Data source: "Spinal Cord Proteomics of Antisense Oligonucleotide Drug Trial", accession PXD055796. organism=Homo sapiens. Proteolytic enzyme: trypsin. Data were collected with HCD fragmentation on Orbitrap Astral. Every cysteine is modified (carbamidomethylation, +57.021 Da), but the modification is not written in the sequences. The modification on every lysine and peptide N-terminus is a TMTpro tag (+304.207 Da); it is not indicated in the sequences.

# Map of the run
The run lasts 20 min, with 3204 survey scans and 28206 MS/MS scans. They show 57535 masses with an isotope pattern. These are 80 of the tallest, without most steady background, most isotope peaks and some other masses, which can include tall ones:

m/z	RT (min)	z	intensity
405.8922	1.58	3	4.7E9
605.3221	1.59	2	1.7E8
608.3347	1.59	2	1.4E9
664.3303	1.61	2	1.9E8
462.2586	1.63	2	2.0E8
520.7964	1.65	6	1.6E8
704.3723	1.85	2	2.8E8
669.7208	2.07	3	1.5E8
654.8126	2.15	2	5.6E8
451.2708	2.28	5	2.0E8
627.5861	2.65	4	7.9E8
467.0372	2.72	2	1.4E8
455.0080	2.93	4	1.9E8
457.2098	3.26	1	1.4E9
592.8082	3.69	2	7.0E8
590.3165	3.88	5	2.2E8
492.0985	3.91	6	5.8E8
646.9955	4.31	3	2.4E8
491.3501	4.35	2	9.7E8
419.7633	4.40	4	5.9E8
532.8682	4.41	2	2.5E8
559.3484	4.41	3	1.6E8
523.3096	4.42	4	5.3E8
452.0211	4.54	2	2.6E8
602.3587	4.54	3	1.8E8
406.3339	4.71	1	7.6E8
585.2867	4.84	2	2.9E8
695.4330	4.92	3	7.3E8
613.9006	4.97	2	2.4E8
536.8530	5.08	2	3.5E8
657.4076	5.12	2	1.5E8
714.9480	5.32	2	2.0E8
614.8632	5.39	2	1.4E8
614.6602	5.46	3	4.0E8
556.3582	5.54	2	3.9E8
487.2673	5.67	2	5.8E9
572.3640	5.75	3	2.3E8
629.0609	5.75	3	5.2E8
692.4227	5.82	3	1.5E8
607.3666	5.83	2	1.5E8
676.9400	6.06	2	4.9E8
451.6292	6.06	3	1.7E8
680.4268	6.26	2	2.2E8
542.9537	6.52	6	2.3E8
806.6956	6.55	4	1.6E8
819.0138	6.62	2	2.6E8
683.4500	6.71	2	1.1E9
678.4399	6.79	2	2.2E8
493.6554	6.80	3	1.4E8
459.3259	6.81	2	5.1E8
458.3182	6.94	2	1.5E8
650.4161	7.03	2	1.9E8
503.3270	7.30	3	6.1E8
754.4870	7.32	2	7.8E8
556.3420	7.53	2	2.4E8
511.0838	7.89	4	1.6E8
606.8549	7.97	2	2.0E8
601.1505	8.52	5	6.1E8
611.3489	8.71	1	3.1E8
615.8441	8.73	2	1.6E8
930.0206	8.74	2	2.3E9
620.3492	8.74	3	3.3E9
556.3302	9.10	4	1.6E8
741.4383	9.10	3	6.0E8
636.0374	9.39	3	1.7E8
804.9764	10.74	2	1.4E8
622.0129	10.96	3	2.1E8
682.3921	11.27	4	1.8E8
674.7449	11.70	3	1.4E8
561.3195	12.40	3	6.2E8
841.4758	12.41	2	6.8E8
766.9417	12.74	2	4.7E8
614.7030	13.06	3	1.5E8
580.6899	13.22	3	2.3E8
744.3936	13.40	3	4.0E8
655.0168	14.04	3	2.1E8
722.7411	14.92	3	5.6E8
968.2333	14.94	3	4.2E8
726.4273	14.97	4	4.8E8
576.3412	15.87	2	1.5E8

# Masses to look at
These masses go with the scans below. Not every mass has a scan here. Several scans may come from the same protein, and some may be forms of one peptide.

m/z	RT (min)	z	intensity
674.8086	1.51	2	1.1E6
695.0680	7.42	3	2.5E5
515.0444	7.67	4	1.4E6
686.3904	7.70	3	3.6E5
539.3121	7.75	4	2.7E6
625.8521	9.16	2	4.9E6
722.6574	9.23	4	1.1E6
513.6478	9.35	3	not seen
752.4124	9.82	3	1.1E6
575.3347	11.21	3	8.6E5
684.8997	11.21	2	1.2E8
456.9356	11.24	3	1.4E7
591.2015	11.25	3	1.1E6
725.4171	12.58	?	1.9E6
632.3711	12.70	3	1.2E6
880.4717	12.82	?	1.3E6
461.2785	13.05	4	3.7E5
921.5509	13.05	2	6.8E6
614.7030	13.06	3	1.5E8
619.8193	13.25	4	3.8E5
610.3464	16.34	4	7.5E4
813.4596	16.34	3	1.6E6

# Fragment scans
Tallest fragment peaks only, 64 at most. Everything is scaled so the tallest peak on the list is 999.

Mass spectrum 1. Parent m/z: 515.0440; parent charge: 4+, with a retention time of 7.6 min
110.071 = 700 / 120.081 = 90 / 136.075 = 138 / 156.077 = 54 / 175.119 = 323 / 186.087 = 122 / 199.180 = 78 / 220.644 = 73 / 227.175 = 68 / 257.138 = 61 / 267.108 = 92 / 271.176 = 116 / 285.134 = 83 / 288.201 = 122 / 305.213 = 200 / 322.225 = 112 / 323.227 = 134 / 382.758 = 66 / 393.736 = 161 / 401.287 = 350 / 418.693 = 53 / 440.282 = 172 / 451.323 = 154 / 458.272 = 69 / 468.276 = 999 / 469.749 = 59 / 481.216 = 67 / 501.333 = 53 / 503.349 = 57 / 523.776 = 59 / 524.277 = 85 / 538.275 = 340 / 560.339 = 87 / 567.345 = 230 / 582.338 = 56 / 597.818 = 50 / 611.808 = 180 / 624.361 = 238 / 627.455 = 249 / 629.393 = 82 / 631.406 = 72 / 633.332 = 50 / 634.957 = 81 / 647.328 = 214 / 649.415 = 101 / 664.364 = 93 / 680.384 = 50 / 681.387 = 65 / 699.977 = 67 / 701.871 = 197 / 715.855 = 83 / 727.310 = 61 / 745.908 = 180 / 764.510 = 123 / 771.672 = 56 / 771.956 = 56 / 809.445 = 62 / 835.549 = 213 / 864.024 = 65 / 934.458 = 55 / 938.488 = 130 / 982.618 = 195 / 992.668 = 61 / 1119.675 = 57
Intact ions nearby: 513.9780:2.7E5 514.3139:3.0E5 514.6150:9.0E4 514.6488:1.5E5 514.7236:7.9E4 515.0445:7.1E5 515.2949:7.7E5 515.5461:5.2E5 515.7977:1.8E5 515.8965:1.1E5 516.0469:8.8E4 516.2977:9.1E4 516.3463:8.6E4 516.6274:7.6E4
Top hit: YVGGQEHFAHLLILR
ID confidence: 99%
Lower-ranked matches: none
Source protein: Alpha-1-acid glycoprotein 1 (ORM1, P02763)
Marked peaks:
| m/z | ion |
|---|---|
| 110.071 | H immonium |
| 120.081 | F immonium |
| 136.075 | Y immonium |
| 175.119 | y_1 |
| 186.087 | int(GQ) |
| 199.180 | int(LL-CO) |
| 227.175 | int(LL) |
| 257.138 | int(HF-CO) |
| 267.108 | int(EH) |
| 271.176 | y_2-NH3 |
| 285.134 | int(HF) |
| 288.201 | y_2 |
| 305.213 | cleaved tag |
| 382.758 | y_6(2+) |
| 401.287 | y_3 |
| 440.282 | a_1 |
| 468.276 | b_1 |
| 538.275 | b_7(2+) |
| 560.339 | y_9(2+) |
| 567.345 | b_2 |
| 611.808 | b_8(2+) |
| 624.361 | b_3 |
| 627.455 | y_5 |
| 647.328 | b_9(2+) |
| 680.384 | y_11-NH3(2+) |
| 681.387 | b_4 |
| 715.855 | b_10(2+) |
| 745.908 | y_13(2+) |
| 764.510 | y_6 |
| 809.445 | b_5 |
| 835.549 | y_7 |
| 938.488 | b_6 |
| 982.618 | y_8 |
| 1119.675 | y_9 |

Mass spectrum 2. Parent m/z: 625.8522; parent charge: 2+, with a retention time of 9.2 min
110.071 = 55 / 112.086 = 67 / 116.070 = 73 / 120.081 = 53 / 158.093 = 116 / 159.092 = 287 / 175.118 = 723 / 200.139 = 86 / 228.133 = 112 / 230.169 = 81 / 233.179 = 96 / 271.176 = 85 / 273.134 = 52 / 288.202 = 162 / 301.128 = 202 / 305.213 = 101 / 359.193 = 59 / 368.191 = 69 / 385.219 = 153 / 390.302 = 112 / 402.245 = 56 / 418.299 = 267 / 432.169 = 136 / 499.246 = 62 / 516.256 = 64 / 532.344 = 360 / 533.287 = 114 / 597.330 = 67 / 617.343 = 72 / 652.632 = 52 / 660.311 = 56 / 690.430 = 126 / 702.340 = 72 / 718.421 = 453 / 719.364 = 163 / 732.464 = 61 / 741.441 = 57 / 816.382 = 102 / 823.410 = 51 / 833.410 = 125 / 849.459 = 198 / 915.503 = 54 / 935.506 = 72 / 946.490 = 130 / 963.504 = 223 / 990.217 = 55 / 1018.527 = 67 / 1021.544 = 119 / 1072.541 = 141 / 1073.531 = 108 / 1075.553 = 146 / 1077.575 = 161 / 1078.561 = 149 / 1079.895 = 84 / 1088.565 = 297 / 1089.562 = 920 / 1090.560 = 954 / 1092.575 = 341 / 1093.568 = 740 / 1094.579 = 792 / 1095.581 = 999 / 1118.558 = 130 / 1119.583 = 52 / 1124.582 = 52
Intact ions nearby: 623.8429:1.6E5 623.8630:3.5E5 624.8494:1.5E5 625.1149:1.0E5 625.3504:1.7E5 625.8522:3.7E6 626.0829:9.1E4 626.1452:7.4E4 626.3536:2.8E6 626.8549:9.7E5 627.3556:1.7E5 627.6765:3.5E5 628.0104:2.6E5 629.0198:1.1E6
Top hit: LNWMNLR
ID confidence: 99%
Lower-ranked matches: none
Source protein: Retinal rod rhodopsin-sensitive cGMP 3',5'-cyclic phosphodiesterase subunit delta (PDE6D, O43924)
Marked peaks:
| m/z | ion |
|---|---|
| 112.086 | R-NH3 immonium |
| 158.093 | y_1-NH3 |
| 159.092 | W immonium |
| 175.118 | y_1 |
| 271.176 | y_2-NH3 |
| 288.202 | y_2 |
| 305.213 | cleaved tag |
| 385.219 | y_3-NH3 |
| 390.302 | a_1 |
| 402.245 | y_3 |
| 418.299 | b_1 |
| 432.169 | int(NWM) |
| 516.256 | y_4-NH3 |
| 532.344 | b_2 |
| 533.287 | y_4 |
| 617.343 | prec-NH3(2+) |
| 690.430 | a_3 |
| 702.340 | y_5-NH3 |
| 718.421 | b_3 |
| 719.364 | y_5 |
| 816.382 | y_6-NH3 |
| 833.410 | y_6 |
| 849.459 | b_4 |
| 935.506 | a_5 |
| 963.504 | b_5 |

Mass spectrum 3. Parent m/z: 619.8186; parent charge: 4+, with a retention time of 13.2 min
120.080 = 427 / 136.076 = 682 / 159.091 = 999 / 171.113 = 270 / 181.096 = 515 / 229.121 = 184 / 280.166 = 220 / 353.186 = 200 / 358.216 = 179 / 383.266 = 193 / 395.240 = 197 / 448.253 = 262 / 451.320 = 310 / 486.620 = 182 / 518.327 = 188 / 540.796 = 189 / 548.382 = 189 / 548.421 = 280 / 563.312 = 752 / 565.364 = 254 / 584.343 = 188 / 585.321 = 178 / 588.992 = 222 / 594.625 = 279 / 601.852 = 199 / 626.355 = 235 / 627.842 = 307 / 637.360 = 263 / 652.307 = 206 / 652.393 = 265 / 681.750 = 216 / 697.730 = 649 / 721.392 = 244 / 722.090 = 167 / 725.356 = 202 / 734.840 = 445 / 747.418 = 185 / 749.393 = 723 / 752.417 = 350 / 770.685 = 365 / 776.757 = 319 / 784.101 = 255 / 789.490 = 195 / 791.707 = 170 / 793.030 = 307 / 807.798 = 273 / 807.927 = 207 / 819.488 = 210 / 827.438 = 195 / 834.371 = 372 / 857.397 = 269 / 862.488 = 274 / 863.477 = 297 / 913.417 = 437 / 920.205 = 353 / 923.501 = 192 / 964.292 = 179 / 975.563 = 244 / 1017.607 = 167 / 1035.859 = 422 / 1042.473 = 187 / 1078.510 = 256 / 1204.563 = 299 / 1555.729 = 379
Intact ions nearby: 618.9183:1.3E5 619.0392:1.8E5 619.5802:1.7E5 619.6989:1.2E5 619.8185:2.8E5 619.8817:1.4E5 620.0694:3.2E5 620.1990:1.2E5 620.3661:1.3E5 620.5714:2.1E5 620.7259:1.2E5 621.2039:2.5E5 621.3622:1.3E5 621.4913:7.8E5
Top hit: SNGWILPTVYQGMYNATTR
ID confidence: 99%
Lower-ranked matches: none
Source protein: Aflatoxin B1 aldehyde reductase member 2 (AKR7A2, O43488)
Marked peaks:
| m/z | ion |
|---|---|
| 136.076 | Y immonium |
| 159.091 | W immonium |
| 448.253 | y_4 |
| 563.312 | b_3 |
| 652.307 | y_11(2+) |
| 725.356 | y_6 |
| 749.393 | b_4 |
| 862.488 | b_5 |
| 913.417 | y_8 |
| 975.563 | b_6 |
| 1204.563 | y_10 |

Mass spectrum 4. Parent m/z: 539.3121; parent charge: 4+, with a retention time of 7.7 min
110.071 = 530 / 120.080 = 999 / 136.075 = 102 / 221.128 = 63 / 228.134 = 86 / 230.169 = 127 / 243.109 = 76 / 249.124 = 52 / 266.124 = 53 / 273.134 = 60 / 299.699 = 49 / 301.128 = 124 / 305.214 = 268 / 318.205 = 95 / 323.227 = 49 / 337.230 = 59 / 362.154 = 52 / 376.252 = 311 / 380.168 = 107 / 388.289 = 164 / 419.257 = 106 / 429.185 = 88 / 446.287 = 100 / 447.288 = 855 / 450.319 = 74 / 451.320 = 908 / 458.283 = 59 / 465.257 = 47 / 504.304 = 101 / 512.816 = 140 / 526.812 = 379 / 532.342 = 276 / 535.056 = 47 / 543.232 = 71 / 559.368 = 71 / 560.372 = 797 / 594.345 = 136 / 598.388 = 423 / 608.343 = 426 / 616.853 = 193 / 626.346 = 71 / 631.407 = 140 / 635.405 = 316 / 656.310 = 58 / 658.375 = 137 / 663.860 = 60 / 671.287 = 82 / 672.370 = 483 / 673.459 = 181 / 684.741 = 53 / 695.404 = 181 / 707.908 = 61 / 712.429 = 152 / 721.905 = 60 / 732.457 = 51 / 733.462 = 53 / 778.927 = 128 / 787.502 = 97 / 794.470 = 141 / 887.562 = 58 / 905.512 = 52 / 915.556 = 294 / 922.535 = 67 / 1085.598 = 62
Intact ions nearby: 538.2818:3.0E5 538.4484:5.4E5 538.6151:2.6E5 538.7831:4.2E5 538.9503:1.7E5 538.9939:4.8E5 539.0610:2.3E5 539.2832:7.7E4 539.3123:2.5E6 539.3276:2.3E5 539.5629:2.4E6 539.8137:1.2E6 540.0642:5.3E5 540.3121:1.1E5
Top hit: AALLNQHYQVNFK
ID confidence: 99%
Lower-ranked matches: none
Source protein: Bifunctional glutamate/proline--tRNA ligase (EPRS1, P07814)
Marked peaks:
| m/z | ion |
|---|---|
| 110.071 | H immonium |
| 120.080 | F immonium |
| 136.075 | Y immonium |
| 228.134 | int(LN) |
| 243.109 | int(NQ) |
| 266.124 | int(QH) |
| 273.134 | int(HY-CO) |
| 299.699 | y_2(2+) |
| 301.128 | int(HY) |
| 305.214 | cleaved tag |
| 376.252 | b_1 |
| 380.168 | int(NQH) |
| 429.185 | int(QHY) |
| 447.288 | b_2 |
| 451.320 | y_1 |
| 526.812 | b_7(2+) |
| 535.056 | prec-NH3(4+) |
| 543.232 | int(NQHY) |
| 560.372 | b_3 |
| 598.388 | y_2 |
| 608.343 | b_8(2+) |
| 663.860 | b_9-NH3(2+) |
| 672.370 | b_9(2+) |
| 673.459 | b_4 |
| 695.404 | y_3-NH3 |
| 712.429 | y_3 |
| 721.905 | b_10(2+) |
| 778.927 | b_11(2+) |
| 787.502 | b_5 |
| 794.470 | y_4-NH3 |
| 887.562 | a_6 |
| 915.556 | b_6 |
| 922.535 | y_5-NH3 |
| 1085.598 | y_6-NH3 |

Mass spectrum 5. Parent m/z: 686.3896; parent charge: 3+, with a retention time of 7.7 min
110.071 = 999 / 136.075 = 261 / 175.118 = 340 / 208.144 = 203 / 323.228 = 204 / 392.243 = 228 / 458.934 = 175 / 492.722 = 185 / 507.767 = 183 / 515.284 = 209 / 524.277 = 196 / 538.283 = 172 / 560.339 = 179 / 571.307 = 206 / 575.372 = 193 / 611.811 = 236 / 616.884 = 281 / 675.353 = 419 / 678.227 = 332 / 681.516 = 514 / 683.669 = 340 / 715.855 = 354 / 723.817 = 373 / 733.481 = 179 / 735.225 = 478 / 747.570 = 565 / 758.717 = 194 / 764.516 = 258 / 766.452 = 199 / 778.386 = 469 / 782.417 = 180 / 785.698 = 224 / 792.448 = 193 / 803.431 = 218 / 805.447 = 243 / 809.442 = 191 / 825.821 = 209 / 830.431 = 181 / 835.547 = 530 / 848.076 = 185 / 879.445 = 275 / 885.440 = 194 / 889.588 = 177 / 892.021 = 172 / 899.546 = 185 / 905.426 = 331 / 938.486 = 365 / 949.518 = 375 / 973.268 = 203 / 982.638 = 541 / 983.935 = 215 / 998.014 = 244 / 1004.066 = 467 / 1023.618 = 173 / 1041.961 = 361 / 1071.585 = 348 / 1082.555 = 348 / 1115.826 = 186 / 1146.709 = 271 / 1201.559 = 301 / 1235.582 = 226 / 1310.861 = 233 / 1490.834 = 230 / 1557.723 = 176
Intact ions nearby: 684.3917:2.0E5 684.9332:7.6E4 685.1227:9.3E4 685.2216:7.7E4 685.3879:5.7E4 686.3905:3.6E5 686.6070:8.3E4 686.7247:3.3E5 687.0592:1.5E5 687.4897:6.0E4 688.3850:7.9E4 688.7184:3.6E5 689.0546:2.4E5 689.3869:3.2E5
Same neutral mass as scan 1, at another charge and at about the same time. Recurring here: that scan's b_6, b_7(2+), b_8(2+), b_10(2+), y_1, y_6, y_7 and y_9(2+).
Top hit: YVGGQEHFAHLLILR
ID confidence: 99%
Lower-ranked matches: none
Source protein: Alpha-1-acid glycoprotein 1 (ORM1, P02763)
Marked peaks:
| m/z | ion |
|---|---|
| 110.071 | H immonium |
| 136.075 | Y immonium |
| 175.118 | y_1 |
| 538.283 | b_7(2+) |
| 560.339 | y_9(2+) |
| 611.811 | b_8(2+) |
| 715.855 | b_10(2+) |
| 764.516 | y_6 |
| 809.442 | b_5 |
| 835.547 | y_7 |
| 938.486 | b_6 |
| 1490.834 | y_13 |

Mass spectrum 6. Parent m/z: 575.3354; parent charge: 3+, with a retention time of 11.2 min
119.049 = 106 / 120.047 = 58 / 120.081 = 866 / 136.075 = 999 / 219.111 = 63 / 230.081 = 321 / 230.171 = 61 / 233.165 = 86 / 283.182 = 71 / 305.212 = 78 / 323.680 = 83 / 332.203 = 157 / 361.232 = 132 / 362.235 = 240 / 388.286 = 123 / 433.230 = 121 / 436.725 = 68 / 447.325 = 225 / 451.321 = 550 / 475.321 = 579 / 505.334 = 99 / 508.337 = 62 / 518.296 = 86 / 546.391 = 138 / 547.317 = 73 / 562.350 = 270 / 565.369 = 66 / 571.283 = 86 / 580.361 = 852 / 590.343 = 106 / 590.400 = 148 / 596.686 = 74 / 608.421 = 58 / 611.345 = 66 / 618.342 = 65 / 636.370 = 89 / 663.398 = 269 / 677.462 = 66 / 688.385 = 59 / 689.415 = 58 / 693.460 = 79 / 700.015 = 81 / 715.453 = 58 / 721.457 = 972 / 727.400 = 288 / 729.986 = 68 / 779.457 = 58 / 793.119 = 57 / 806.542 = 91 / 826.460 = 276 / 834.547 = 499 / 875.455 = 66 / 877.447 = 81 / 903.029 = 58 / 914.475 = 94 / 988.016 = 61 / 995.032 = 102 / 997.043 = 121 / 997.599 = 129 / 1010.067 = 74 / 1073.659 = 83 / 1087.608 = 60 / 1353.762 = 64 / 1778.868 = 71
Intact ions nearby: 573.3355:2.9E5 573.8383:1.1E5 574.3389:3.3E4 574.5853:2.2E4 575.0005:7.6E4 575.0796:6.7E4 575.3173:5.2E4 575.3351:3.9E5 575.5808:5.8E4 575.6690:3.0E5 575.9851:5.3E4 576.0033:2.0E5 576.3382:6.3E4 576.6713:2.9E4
Top hit: GLVFLYM(+15.99)EK
ID confidence: 99%
Lower-ranked matches: none
Source protein: Prolargin (PRELP, P51888)
Marked peaks:
| m/z | ion |
|---|---|
| 120.081 | F immonium |
| 136.075 | Y immonium |
| 362.235 | b_1 |
| 436.725 | y_4-H2O(2+) |
| 447.325 | a_2 |
| 451.321 | y_1 |
| 475.321 | b_2 |
| 546.391 | a_3 |
| 562.350 | y_2-H2O |
| 580.361 | y_2 |
| 663.398 | y_3-CH4SO |
| 693.460 | a_4 |
| 721.457 | b_4 |
| 727.400 | y_3 |
| 806.542 | a_5 |
| 826.460 | y_4-CH4SO |
| 834.547 | b_5 |
| 997.599 | b_6 |

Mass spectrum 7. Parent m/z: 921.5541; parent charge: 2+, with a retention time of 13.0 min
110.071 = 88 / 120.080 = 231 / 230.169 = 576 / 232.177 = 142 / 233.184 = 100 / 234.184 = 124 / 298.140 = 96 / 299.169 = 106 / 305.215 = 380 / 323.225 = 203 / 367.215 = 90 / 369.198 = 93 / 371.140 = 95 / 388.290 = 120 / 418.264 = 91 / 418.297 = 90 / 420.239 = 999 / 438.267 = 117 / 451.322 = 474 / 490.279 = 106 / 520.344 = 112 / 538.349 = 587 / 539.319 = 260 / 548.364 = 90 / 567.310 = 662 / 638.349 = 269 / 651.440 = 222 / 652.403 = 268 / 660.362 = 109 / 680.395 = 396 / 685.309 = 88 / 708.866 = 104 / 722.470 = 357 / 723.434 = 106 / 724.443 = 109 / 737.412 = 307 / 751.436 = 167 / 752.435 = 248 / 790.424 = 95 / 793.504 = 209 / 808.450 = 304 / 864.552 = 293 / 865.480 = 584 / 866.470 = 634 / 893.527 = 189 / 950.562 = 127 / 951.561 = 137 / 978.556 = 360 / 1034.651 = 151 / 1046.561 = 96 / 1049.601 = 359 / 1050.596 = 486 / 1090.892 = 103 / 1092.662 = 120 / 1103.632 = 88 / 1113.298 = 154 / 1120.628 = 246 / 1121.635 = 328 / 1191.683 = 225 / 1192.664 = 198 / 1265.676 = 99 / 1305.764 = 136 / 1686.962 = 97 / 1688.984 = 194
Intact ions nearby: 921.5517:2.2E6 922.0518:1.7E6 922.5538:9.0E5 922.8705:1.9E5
Top hit: DFLAGGIAAAISK
ID confidence: 99%
Lower-ranked matches: none
Source protein: ADP/ATP translocase 3 (SLC25A6, P12236)
Marked peaks:
| m/z | ion |
|---|---|
| 120.080 | F immonium |
| 299.169 | int(LAGG) |
| 305.215 | cleaved tag |
| 420.239 | b_1 |
| 451.322 | y_1 |
| 520.344 | y_2-H2O |
| 538.349 | y_2 |
| 539.319 | a_2 |
| 567.310 | b_2 |
| 651.440 | y_3 |
| 652.403 | a_3 |
| 680.395 | b_3 |
| 722.470 | y_4 |
| 723.434 | a_4 |
| 751.436 | b_4 |
| 793.504 | y_5 |
| 808.450 | b_5 |
| 864.552 | y_6 |
| 865.480 | b_6 |
| 950.562 | a_7 |
| 951.561 | a_7 M+1 |
| 978.556 | b_7 |
| 1034.651 | y_8 |
| 1049.601 | b_8 |
| 1120.628 | b_9 |
| 1121.635 | b_9 M+1 |
| 1191.683 | b_10 |

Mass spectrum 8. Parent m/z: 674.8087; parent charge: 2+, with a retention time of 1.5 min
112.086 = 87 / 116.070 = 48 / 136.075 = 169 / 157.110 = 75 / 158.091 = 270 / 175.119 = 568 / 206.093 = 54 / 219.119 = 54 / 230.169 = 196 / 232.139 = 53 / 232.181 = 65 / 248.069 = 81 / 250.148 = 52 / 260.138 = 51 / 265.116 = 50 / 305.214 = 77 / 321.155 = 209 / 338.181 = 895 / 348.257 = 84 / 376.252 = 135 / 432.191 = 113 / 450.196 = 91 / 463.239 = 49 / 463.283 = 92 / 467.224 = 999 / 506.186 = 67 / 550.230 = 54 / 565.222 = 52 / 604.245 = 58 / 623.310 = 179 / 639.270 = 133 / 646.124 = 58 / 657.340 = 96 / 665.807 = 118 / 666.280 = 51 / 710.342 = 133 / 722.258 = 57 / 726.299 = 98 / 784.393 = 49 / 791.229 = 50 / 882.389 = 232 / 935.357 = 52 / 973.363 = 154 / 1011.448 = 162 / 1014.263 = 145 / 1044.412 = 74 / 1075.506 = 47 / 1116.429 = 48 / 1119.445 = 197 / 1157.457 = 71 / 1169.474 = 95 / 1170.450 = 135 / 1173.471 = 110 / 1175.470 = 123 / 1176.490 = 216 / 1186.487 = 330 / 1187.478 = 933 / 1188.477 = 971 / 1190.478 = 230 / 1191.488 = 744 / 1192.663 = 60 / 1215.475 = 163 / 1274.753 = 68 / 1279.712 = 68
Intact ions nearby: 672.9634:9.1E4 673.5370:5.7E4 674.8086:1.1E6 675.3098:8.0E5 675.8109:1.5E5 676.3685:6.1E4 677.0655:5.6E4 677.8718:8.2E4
Top hit: ASCSGDEYR
ID confidence: 99%
Lower-ranked matches: none
Source protein: Phosphoacetylglucosamine mutase (PGM3, O95394)
Marked peaks:
| m/z | ion |
|---|---|
| 112.086 | R-NH3 immonium |
| 136.075 | Y immonium |
| 157.110 | y_1-H2O |
| 158.091 | y_1-NH3 |
| 175.119 | y_1 |
| 248.069 | int(SC) |
| 305.214 | cleaved tag |
| 321.155 | y_2-NH3 |
| 338.181 | y_2 |
| 348.257 | a_1 |
| 376.252 | b_1 |
| 450.196 | y_3-NH3 |
| 463.283 | b_2 |
| 467.224 | y_3 |
| 565.222 | y_4-NH3 |
| 623.310 | b_3 |
| 639.270 | y_5 |
| 665.807 | prec-H2O(2+) |
| 710.342 | b_4 |
| 726.299 | y_6 |
| 882.389 | b_6 |
| 973.363 | y_8 |

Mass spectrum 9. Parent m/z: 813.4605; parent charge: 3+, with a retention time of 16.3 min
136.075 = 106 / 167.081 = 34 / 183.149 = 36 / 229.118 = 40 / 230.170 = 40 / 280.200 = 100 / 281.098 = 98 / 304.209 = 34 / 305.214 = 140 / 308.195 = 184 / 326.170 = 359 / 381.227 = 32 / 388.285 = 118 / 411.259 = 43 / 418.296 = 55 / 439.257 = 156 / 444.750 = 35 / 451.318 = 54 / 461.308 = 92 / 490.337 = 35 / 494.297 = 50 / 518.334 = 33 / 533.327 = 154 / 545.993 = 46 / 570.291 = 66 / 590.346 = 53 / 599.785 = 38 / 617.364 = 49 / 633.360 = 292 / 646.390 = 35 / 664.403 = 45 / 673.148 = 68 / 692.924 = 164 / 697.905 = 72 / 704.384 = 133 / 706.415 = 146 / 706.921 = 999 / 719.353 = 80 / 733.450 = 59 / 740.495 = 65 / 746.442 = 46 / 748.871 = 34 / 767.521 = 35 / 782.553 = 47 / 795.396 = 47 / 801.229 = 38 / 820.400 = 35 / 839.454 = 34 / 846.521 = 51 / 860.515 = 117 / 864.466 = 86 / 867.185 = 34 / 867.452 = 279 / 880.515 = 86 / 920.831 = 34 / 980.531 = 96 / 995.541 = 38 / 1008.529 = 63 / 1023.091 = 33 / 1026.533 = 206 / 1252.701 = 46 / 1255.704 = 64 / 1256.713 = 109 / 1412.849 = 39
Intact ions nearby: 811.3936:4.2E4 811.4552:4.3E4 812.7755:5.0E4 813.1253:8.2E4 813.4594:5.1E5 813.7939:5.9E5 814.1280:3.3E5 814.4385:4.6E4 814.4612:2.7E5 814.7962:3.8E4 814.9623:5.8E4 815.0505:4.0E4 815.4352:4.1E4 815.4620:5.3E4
Top hit: LDGNYLKPPIPLDLMM
ID confidence: 99%
Lower-ranked matches: none
Source protein: Prolargin (PRELP, P51888)
Marked peaks:
| m/z | ion |
|---|---|
| 136.075 | Y immonium |
| 229.118 | int(LD) |
| 281.098 | y_2 |
| 305.214 | cleaved tag |
| 308.195 | int(PPI) |
| 326.170 | int(PLD) |
| 418.296 | b_1 |
| 439.257 | int(IPLD) |
| 518.334 | int(PPIPL) |
| 533.327 | b_2 |
| 570.291 | int(PLDLM) |
| 590.346 | b_3 |
| 633.360 | int(PPIPLD) |
| 697.905 | b_7-H2O(2+) |
| 704.384 | b_4 |
| 706.921 | b_7(2+) |
| 719.353 | y_6 |
| 740.495 | int(LKPP) |
| 746.442 | b_8-H2O(2+) |
| 839.454 | a_5 |
| 860.515 | b_10(2+) |
| 867.452 | b_5 |
| 980.531 | b_6 |
| 1008.529 | y_9-H2O |
| 1023.091 | b_13(2+) |
| 1026.533 | y_9 |
| 1412.849 | b_7 |

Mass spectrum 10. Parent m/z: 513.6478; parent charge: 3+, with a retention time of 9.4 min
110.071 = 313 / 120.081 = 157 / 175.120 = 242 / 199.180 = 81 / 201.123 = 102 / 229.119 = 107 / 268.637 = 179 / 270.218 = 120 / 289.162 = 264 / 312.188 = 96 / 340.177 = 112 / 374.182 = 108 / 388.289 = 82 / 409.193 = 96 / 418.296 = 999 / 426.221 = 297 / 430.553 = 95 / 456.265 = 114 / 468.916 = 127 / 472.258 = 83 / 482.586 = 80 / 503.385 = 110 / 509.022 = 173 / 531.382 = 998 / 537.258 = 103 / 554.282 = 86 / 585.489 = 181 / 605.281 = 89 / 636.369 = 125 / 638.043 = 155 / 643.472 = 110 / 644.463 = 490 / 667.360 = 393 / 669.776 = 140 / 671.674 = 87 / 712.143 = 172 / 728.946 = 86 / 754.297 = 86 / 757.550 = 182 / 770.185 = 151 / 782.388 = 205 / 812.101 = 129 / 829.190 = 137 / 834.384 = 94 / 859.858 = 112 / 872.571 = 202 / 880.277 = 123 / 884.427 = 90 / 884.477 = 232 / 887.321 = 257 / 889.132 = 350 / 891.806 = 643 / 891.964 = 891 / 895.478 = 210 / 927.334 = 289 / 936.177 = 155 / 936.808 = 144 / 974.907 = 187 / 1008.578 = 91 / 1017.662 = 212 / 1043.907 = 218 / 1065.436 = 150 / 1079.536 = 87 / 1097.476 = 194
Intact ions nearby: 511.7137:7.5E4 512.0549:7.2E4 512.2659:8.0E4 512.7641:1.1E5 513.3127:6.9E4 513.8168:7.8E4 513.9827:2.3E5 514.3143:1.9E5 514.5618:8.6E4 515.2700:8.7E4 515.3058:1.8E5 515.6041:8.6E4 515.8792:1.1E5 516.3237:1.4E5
Top hit: LLLLDLQHNR
ID confidence: 99%
Lower-ranked matches: none
Source protein: Prolargin (PRELP, P51888)
Marked peaks:
| m/z | ion |
|---|---|
| 110.071 | H immonium |
| 175.120 | y_1 |
| 201.123 | int(LD-CO) |
| 229.119 | int(LD) |
| 289.162 | y_2 |
| 409.193 | y_3-NH3 |
| 418.296 | b_1 |
| 426.221 | y_3 |
| 503.385 | a_2 |
| 531.382 | b_2 |
| 537.258 | y_4-NH3 |
| 554.282 | y_4 |
| 644.463 | b_3 |
| 667.360 | y_5 |
| 757.550 | b_4 |
| 782.388 | y_6 |
| 872.571 | b_5 |
| 895.478 | y_7 |
| 1008.578 | y_8 |

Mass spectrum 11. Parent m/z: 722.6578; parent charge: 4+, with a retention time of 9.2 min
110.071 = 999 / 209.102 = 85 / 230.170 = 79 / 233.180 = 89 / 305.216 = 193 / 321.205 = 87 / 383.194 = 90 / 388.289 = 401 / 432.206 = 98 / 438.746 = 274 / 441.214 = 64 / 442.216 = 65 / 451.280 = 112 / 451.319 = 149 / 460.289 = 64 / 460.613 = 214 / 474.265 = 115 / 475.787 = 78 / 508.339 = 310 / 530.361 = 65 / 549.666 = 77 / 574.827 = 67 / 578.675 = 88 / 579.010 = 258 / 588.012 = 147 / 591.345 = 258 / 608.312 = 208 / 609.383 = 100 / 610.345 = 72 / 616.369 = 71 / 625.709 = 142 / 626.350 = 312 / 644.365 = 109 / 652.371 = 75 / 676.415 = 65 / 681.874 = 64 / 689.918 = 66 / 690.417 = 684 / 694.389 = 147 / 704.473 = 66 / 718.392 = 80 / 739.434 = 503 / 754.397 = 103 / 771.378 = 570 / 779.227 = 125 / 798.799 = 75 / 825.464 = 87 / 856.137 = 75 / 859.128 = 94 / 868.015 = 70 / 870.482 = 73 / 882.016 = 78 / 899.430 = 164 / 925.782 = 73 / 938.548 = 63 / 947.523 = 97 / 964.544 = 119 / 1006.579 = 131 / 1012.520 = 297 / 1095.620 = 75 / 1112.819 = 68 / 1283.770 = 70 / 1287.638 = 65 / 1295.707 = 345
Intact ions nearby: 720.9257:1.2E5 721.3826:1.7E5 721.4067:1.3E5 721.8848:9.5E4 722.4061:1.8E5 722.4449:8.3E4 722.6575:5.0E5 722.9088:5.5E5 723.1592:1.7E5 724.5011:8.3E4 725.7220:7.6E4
Top hit: YSALHAKPN(+0.98)GLILQYGTAGFR with an M+1 precursor
ID confidence: 90%
Lower-ranked matches: none
Source protein: Phosphoacetylglucosamine mutase (PGM3, O95394)
Marked peaks:
| m/z | ion |
|---|---|
| 110.071 | H immonium |
| 209.102 | int(HA) |
| 305.216 | cleaved tag |
| 383.194 | int(PN(+0.98)GL) |
| 438.746 | b_5(2+) |
| 441.214 | y_8-H2O(2+) |
| 460.613 | b_7(3+) |
| 474.265 | b_6(2+) |
| 530.361 | int(KP) |
| 588.012 | b_11(3+) |
| 608.312 | y_6 |
| 625.709 | b_12(3+) |
| 626.350 | b_3 |
| 690.417 | b_7(2+) |
| 739.434 | b_4 |
| 754.397 | y_14(2+) |
| 771.378 | y_7 |
| 899.430 | y_8 |
| 947.523 | b_6 |
| 1012.520 | y_9 |
| 1295.707 | y_12 |

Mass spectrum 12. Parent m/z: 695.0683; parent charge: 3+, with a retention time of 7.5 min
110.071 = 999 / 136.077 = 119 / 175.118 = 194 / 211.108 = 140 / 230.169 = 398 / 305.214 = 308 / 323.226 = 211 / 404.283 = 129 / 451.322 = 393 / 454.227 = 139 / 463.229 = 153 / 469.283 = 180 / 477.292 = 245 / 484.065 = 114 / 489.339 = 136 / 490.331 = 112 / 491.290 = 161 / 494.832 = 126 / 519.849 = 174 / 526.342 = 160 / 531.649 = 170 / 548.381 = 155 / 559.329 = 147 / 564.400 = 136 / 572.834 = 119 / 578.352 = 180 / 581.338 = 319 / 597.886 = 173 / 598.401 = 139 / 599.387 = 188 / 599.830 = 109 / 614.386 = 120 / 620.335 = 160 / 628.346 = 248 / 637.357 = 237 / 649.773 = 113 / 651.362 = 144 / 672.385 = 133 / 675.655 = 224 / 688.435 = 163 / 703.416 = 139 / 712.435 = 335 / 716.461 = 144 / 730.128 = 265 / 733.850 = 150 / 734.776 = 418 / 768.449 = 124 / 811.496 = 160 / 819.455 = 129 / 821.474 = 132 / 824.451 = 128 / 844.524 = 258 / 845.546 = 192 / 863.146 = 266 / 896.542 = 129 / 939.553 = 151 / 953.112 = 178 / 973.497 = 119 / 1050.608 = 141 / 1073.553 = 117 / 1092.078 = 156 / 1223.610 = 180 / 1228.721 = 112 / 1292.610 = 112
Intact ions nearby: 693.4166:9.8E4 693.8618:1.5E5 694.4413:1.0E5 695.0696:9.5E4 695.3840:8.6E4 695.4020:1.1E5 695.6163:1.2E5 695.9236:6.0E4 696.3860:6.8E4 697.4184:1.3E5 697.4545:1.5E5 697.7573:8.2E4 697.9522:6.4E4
Against scan 4, the neutral mass is about 71.04 Da lighter. The peaks in common include that scan's y_1 and y_3. Moved by the same mass, divided by the ion's charge: that scan's b_3 to 489.339 (b_2 here), b_5 to 716.461 (b_4 here), b_6 to 844.524 (b_5 here), b_7(2+) to 491.290 (b_6(2+) here), b_8(2+) to 572.834 (b_7(2+) here).
Top hit: ALLNQHYQVNFK
ID confidence: 99%
Lower-ranked matches: none
Source protein: Bifunctional glutamate/proline--tRNA ligase (EPRS1, P07814)
Marked peaks:
| m/z | ion |
|---|---|
| 110.071 | H immonium |
| 136.077 | Y immonium |
| 305.214 | cleaved tag |
| 451.322 | y_1 |
| 489.339 | b_2 |
| 491.290 | b_6(2+) |
| 572.834 | b_7(2+) |
| 620.335 | y_7(2+) |
| 628.346 | b_8-NH3(2+) |
| 712.435 | y_3 |
| 716.461 | b_4 |
| 811.496 | y_4 |
| 844.524 | b_5 |
| 939.553 | y_5 |

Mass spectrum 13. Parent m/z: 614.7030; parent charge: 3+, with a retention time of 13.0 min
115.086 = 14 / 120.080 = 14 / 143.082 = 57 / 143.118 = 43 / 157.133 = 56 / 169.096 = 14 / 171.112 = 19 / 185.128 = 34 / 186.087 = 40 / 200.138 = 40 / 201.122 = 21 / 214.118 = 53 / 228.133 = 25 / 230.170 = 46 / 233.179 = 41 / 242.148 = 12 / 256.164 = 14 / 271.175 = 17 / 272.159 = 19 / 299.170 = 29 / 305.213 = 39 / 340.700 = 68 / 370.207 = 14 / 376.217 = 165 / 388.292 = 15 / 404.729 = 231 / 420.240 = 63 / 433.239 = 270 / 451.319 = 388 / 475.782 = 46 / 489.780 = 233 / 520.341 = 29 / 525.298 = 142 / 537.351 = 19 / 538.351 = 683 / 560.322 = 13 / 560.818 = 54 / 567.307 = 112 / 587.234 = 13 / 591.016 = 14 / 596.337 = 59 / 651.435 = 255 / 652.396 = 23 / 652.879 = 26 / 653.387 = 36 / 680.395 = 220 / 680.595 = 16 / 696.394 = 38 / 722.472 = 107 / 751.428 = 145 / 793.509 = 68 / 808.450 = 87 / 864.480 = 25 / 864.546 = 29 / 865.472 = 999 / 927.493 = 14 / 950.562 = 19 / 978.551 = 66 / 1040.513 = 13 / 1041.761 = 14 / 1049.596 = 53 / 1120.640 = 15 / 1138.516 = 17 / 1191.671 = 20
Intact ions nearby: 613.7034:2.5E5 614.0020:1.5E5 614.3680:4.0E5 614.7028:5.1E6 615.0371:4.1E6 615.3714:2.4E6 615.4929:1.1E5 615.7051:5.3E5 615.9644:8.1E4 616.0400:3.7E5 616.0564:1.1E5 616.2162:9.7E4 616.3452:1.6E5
Same neutral mass as scan 7, in a different charge state and at about the same time. Shared peaks include that scan's b_9, b_10, y_1, y_2, y_3, y_4, y_5 and y_6.
Top hit: DFLAGGIAAAISK
ID confidence: 99%
Lower-ranked matches: none
Source protein: ADP/ATP translocase 3 (SLC25A6, P12236)
Marked peaks:
| m/z | ion |
|---|---|
| 115.086 | int(AA-CO) |
| 120.080 | F immonium |
| 143.082 | int(AA) |
| 143.118 | int(GI-CO) |
| 157.133 | int(LA-CO) |
| 171.112 | int(GI) |
| 185.128 | int(LA) |
| 186.087 | int(AGG) |
| 201.122 | int(IS) |
| 214.118 | int(AAA) |
| 228.133 | int(GGI) |
| 242.148 | int(LAG) |
| 256.164 | int(IAA) |
| 272.159 | int(AIS) |
| 299.170 | int(LAGG) |
| 305.213 | cleaved tag |
| 420.240 | b_1 |
| 451.319 | y_1 |
| 520.341 | y_2-H2O |
| 538.351 | y_2 |
| 567.307 | b_2 |
| 651.435 | y_3 |
| 652.396 | a_3 |
| 680.395 | b_3 |
| 722.472 | y_4 |
| 751.428 | b_4 |
| 793.509 | y_5 |
| 808.450 | b_5 |
| 864.546 | y_6 |
| 865.472 | b_6 |
| 950.562 | a_7 |
| 978.551 | b_7 |
| 1049.596 | b_8 |
| 1120.640 | b_9 |
| 1191.671 | b_10 |

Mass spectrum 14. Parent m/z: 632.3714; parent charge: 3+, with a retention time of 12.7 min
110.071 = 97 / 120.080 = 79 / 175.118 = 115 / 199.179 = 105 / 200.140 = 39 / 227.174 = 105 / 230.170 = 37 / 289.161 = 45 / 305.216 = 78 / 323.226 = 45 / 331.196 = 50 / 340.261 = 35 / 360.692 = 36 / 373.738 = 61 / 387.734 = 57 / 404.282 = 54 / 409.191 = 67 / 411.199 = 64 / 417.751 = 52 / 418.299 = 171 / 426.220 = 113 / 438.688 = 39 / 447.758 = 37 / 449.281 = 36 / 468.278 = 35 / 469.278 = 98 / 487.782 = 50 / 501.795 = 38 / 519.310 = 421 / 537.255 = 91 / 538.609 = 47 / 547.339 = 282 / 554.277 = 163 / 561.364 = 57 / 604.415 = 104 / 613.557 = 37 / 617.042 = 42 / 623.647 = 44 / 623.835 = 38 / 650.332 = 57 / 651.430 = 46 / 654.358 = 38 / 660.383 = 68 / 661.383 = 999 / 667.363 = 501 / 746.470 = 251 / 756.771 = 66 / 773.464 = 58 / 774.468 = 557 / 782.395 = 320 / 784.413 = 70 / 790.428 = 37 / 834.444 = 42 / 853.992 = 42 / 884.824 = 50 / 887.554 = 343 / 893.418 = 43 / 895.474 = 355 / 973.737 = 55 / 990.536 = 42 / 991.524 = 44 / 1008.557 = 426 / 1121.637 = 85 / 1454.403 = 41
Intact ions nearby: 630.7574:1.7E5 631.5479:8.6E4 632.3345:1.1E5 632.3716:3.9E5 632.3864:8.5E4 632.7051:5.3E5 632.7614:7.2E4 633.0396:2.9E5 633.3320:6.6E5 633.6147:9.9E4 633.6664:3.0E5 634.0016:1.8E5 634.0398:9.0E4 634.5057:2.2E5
Relative to scan 10, this peptide measures about 356.17 Da heavier. Shared peaks include that scan's y_1, y_2, y_3, y_4, y_5, y_6, y_7 and y_8. Shifted by that mass: that scan's b_2 to 887.554 (b_5 here).
Top hit: LENLLLLDLQHNR
ID confidence: 99%
Lower-ranked matches: none
Source protein: Prolargin (PRELP, P51888)
Marked peaks:
| m/z | ion |
|---|---|
| 110.071 | H immonium |
| 175.118 | y_1 |
| 199.179 | int(LL-CO) |
| 227.174 | int(LL) |
| 289.161 | y_2 |
| 305.216 | cleaved tag |
| 340.261 | int(LLL) |
| 409.191 | y_3-NH3 |
| 418.299 | b_1 |
| 426.220 | y_3 |
| 537.255 | y_4-NH3 |
| 547.339 | b_2 |
| 554.277 | y_4 |
| 650.332 | y_5-NH3 |
| 661.383 | b_3 |
| 667.363 | y_5 |
| 746.470 | a_4 |
| 774.468 | b_4 |
| 782.395 | y_6 |
| 887.554 | b_5 |
| 895.474 | y_7 |
| 991.524 | y_8-NH3 |
| 1008.557 | y_8 |
| 1121.637 | y_9 |

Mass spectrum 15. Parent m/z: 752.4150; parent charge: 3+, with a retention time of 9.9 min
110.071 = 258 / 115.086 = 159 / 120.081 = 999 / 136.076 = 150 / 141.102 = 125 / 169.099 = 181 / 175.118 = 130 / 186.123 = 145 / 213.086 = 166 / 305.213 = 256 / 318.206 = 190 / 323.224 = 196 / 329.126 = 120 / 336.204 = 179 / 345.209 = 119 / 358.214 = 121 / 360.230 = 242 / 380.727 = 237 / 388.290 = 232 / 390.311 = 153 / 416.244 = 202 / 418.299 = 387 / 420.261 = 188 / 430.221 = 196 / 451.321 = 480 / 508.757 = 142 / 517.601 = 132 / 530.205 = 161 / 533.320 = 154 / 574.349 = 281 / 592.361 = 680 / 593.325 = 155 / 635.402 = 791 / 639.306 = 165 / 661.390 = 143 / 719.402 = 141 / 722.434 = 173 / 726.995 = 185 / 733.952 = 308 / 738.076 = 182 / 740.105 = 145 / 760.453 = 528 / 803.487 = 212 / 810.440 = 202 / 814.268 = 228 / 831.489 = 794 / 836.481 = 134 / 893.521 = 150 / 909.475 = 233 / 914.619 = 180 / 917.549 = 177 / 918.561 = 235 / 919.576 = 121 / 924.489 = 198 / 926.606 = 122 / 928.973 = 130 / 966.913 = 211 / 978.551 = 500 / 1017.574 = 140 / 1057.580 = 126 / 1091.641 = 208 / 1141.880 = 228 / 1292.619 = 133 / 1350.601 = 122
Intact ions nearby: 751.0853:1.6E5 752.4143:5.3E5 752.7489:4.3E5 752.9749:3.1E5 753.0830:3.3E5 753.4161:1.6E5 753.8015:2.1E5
Top hit: LSSPAAFLPACNSPSK
ID confidence: 99%
Lower-ranked matches: none
Source protein: C2 domain-containing protein 5 (C2CD5, Q86YS7)
Marked peaks:
| m/z | ion |
|---|---|
| 120.081 | F immonium |
| 141.102 | int(PA-CO) |
| 169.099 | int(PA) |
| 305.213 | cleaved tag |
| 318.206 | y_3(2+) |
| 329.126 | int(PAC) |
| 358.214 | int(FLP) |
| 418.299 | b_1 |
| 451.321 | y_1 |
| 530.205 | int(PACNS) |
| 574.349 | b_3-H2O |
| 592.361 | b_3 |
| 635.402 | y_3 |
| 722.434 | y_4 |
| 760.453 | b_5 |
| 831.489 | b_6 |
| 836.481 | y_5 |
| 978.551 | b_7 |
| 1091.641 | b_8 |

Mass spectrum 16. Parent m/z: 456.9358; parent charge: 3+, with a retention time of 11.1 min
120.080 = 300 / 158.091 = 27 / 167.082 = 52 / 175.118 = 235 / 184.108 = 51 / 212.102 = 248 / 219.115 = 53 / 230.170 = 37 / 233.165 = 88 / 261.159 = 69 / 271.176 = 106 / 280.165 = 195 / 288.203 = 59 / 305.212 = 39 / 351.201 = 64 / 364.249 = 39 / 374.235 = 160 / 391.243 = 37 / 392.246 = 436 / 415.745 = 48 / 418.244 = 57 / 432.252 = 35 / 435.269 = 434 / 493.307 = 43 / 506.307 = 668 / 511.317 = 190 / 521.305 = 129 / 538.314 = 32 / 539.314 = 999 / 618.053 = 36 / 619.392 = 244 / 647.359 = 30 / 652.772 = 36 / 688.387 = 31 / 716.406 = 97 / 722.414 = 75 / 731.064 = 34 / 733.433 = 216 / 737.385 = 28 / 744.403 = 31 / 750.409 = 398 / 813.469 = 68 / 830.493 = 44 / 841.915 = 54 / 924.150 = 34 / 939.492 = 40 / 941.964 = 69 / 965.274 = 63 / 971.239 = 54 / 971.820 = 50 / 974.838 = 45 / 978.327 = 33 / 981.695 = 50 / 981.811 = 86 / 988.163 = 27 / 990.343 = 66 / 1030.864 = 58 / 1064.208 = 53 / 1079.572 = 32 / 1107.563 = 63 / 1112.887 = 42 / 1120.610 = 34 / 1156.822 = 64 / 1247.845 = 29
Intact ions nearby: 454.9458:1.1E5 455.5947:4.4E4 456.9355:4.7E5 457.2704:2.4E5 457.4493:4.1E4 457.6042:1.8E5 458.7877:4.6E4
Top hit: SFPNLAFIR
ID confidence: 99%
Lower-ranked matches: none
Source protein: Prolargin (PRELP, P51888)
Marked peaks:
| m/z | ion |
|---|---|
| 120.080 | F immonium |
| 158.091 | y_1-NH3 |
| 175.118 | y_1 |
| 184.108 | int(PN-CO) |
| 212.102 | int(PN) |
| 219.115 | int(AF) |
| 233.165 | int(FI-CO) |
| 261.159 | int(FI) |
| 271.176 | y_2-NH3 |
| 288.203 | y_2 |
| 305.212 | cleaved tag |
| 364.249 | a_1 |
| 392.246 | b_1 |
| 415.745 | y_7(2+) |
| 418.244 | y_3-NH3 |
| 435.269 | y_3 |
| 506.307 | y_4 |
| 511.317 | a_2 |
| 521.305 | b_2-H2O |
| 539.314 | b_2 |
| 619.392 | y_5 |
| 716.406 | y_6-NH3 |
| 722.414 | a_4 |
| 733.433 | y_6 |
| 750.409 | b_4 |
| 830.493 | y_7 |

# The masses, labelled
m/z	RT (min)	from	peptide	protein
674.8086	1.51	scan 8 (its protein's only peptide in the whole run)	ASCSGDEYR	PGM3 (rests on one peptide)
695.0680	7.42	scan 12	ALLNQHYQVNFK	EPRS1
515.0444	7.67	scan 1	YVGGQEHFAHLLILR	ORM1
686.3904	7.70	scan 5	YVGGQEHFAHLLILR	ORM1
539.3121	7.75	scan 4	AALLNQHYQVNFK	EPRS1
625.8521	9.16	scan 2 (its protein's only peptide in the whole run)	LNWMNLR	PDE6D (rests on one peptide)
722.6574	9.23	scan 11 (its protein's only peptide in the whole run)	YSALHAKPN(+0.98)GLILQYGTAGFR with an M+1 precursor	PGM3 (rests on one peptide)
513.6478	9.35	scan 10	LLLLDLQHNR	PRELP
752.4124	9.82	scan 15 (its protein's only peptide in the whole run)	LSSPAAFLPACNSPSK	C2CD5 (rests on one peptide)
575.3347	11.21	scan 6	GLVFLYM(+15.99)EK	PRELP
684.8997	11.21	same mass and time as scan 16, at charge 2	SFPNLAFIR	PRELP
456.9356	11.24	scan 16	SFPNLAFIR	PRELP
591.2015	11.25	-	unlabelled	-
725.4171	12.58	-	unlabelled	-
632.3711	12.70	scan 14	LENLLLLDLQHNR	PRELP
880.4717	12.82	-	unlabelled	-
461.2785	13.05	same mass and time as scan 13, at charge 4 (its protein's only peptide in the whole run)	DFLAGGIAAAISK	SLC25A6 (rests on one peptide)
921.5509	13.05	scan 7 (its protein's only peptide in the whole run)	DFLAGGIAAAISK	SLC25A6 (rests on one peptide)
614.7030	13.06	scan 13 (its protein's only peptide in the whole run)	DFLAGGIAAAISK	SLC25A6 (rests on one peptide)
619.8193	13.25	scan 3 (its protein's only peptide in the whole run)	SNGWILPTVYQGMYNATTR	AKR7A2 (rests on one peptide)
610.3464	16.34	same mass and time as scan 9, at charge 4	LDGNYLKPPIPLDLMM	PRELP
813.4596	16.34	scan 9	LDGNYLKPPIPLDLMM	PRELP

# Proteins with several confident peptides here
- Scans 4 and 12: 2 peptides of Bifunctional glutamate/proline--tRNA ligase (EPRS1, P07814). These scans cover residues 217-229 of its 1512 residues.
- Scans 6, 9, 10, 14 and 16: 5 peptides of Prolargin (PRELP, P51888). These scans cover residues 151-159, 194-206, 264-272 and 357-372 of its 382 residues.
- Scans 8 and 11: 2 peptides of Phosphoacetylglucosamine mutase (PGM3, O95394). These scans cover residues 9-29 and 198-206 of its 542 residues.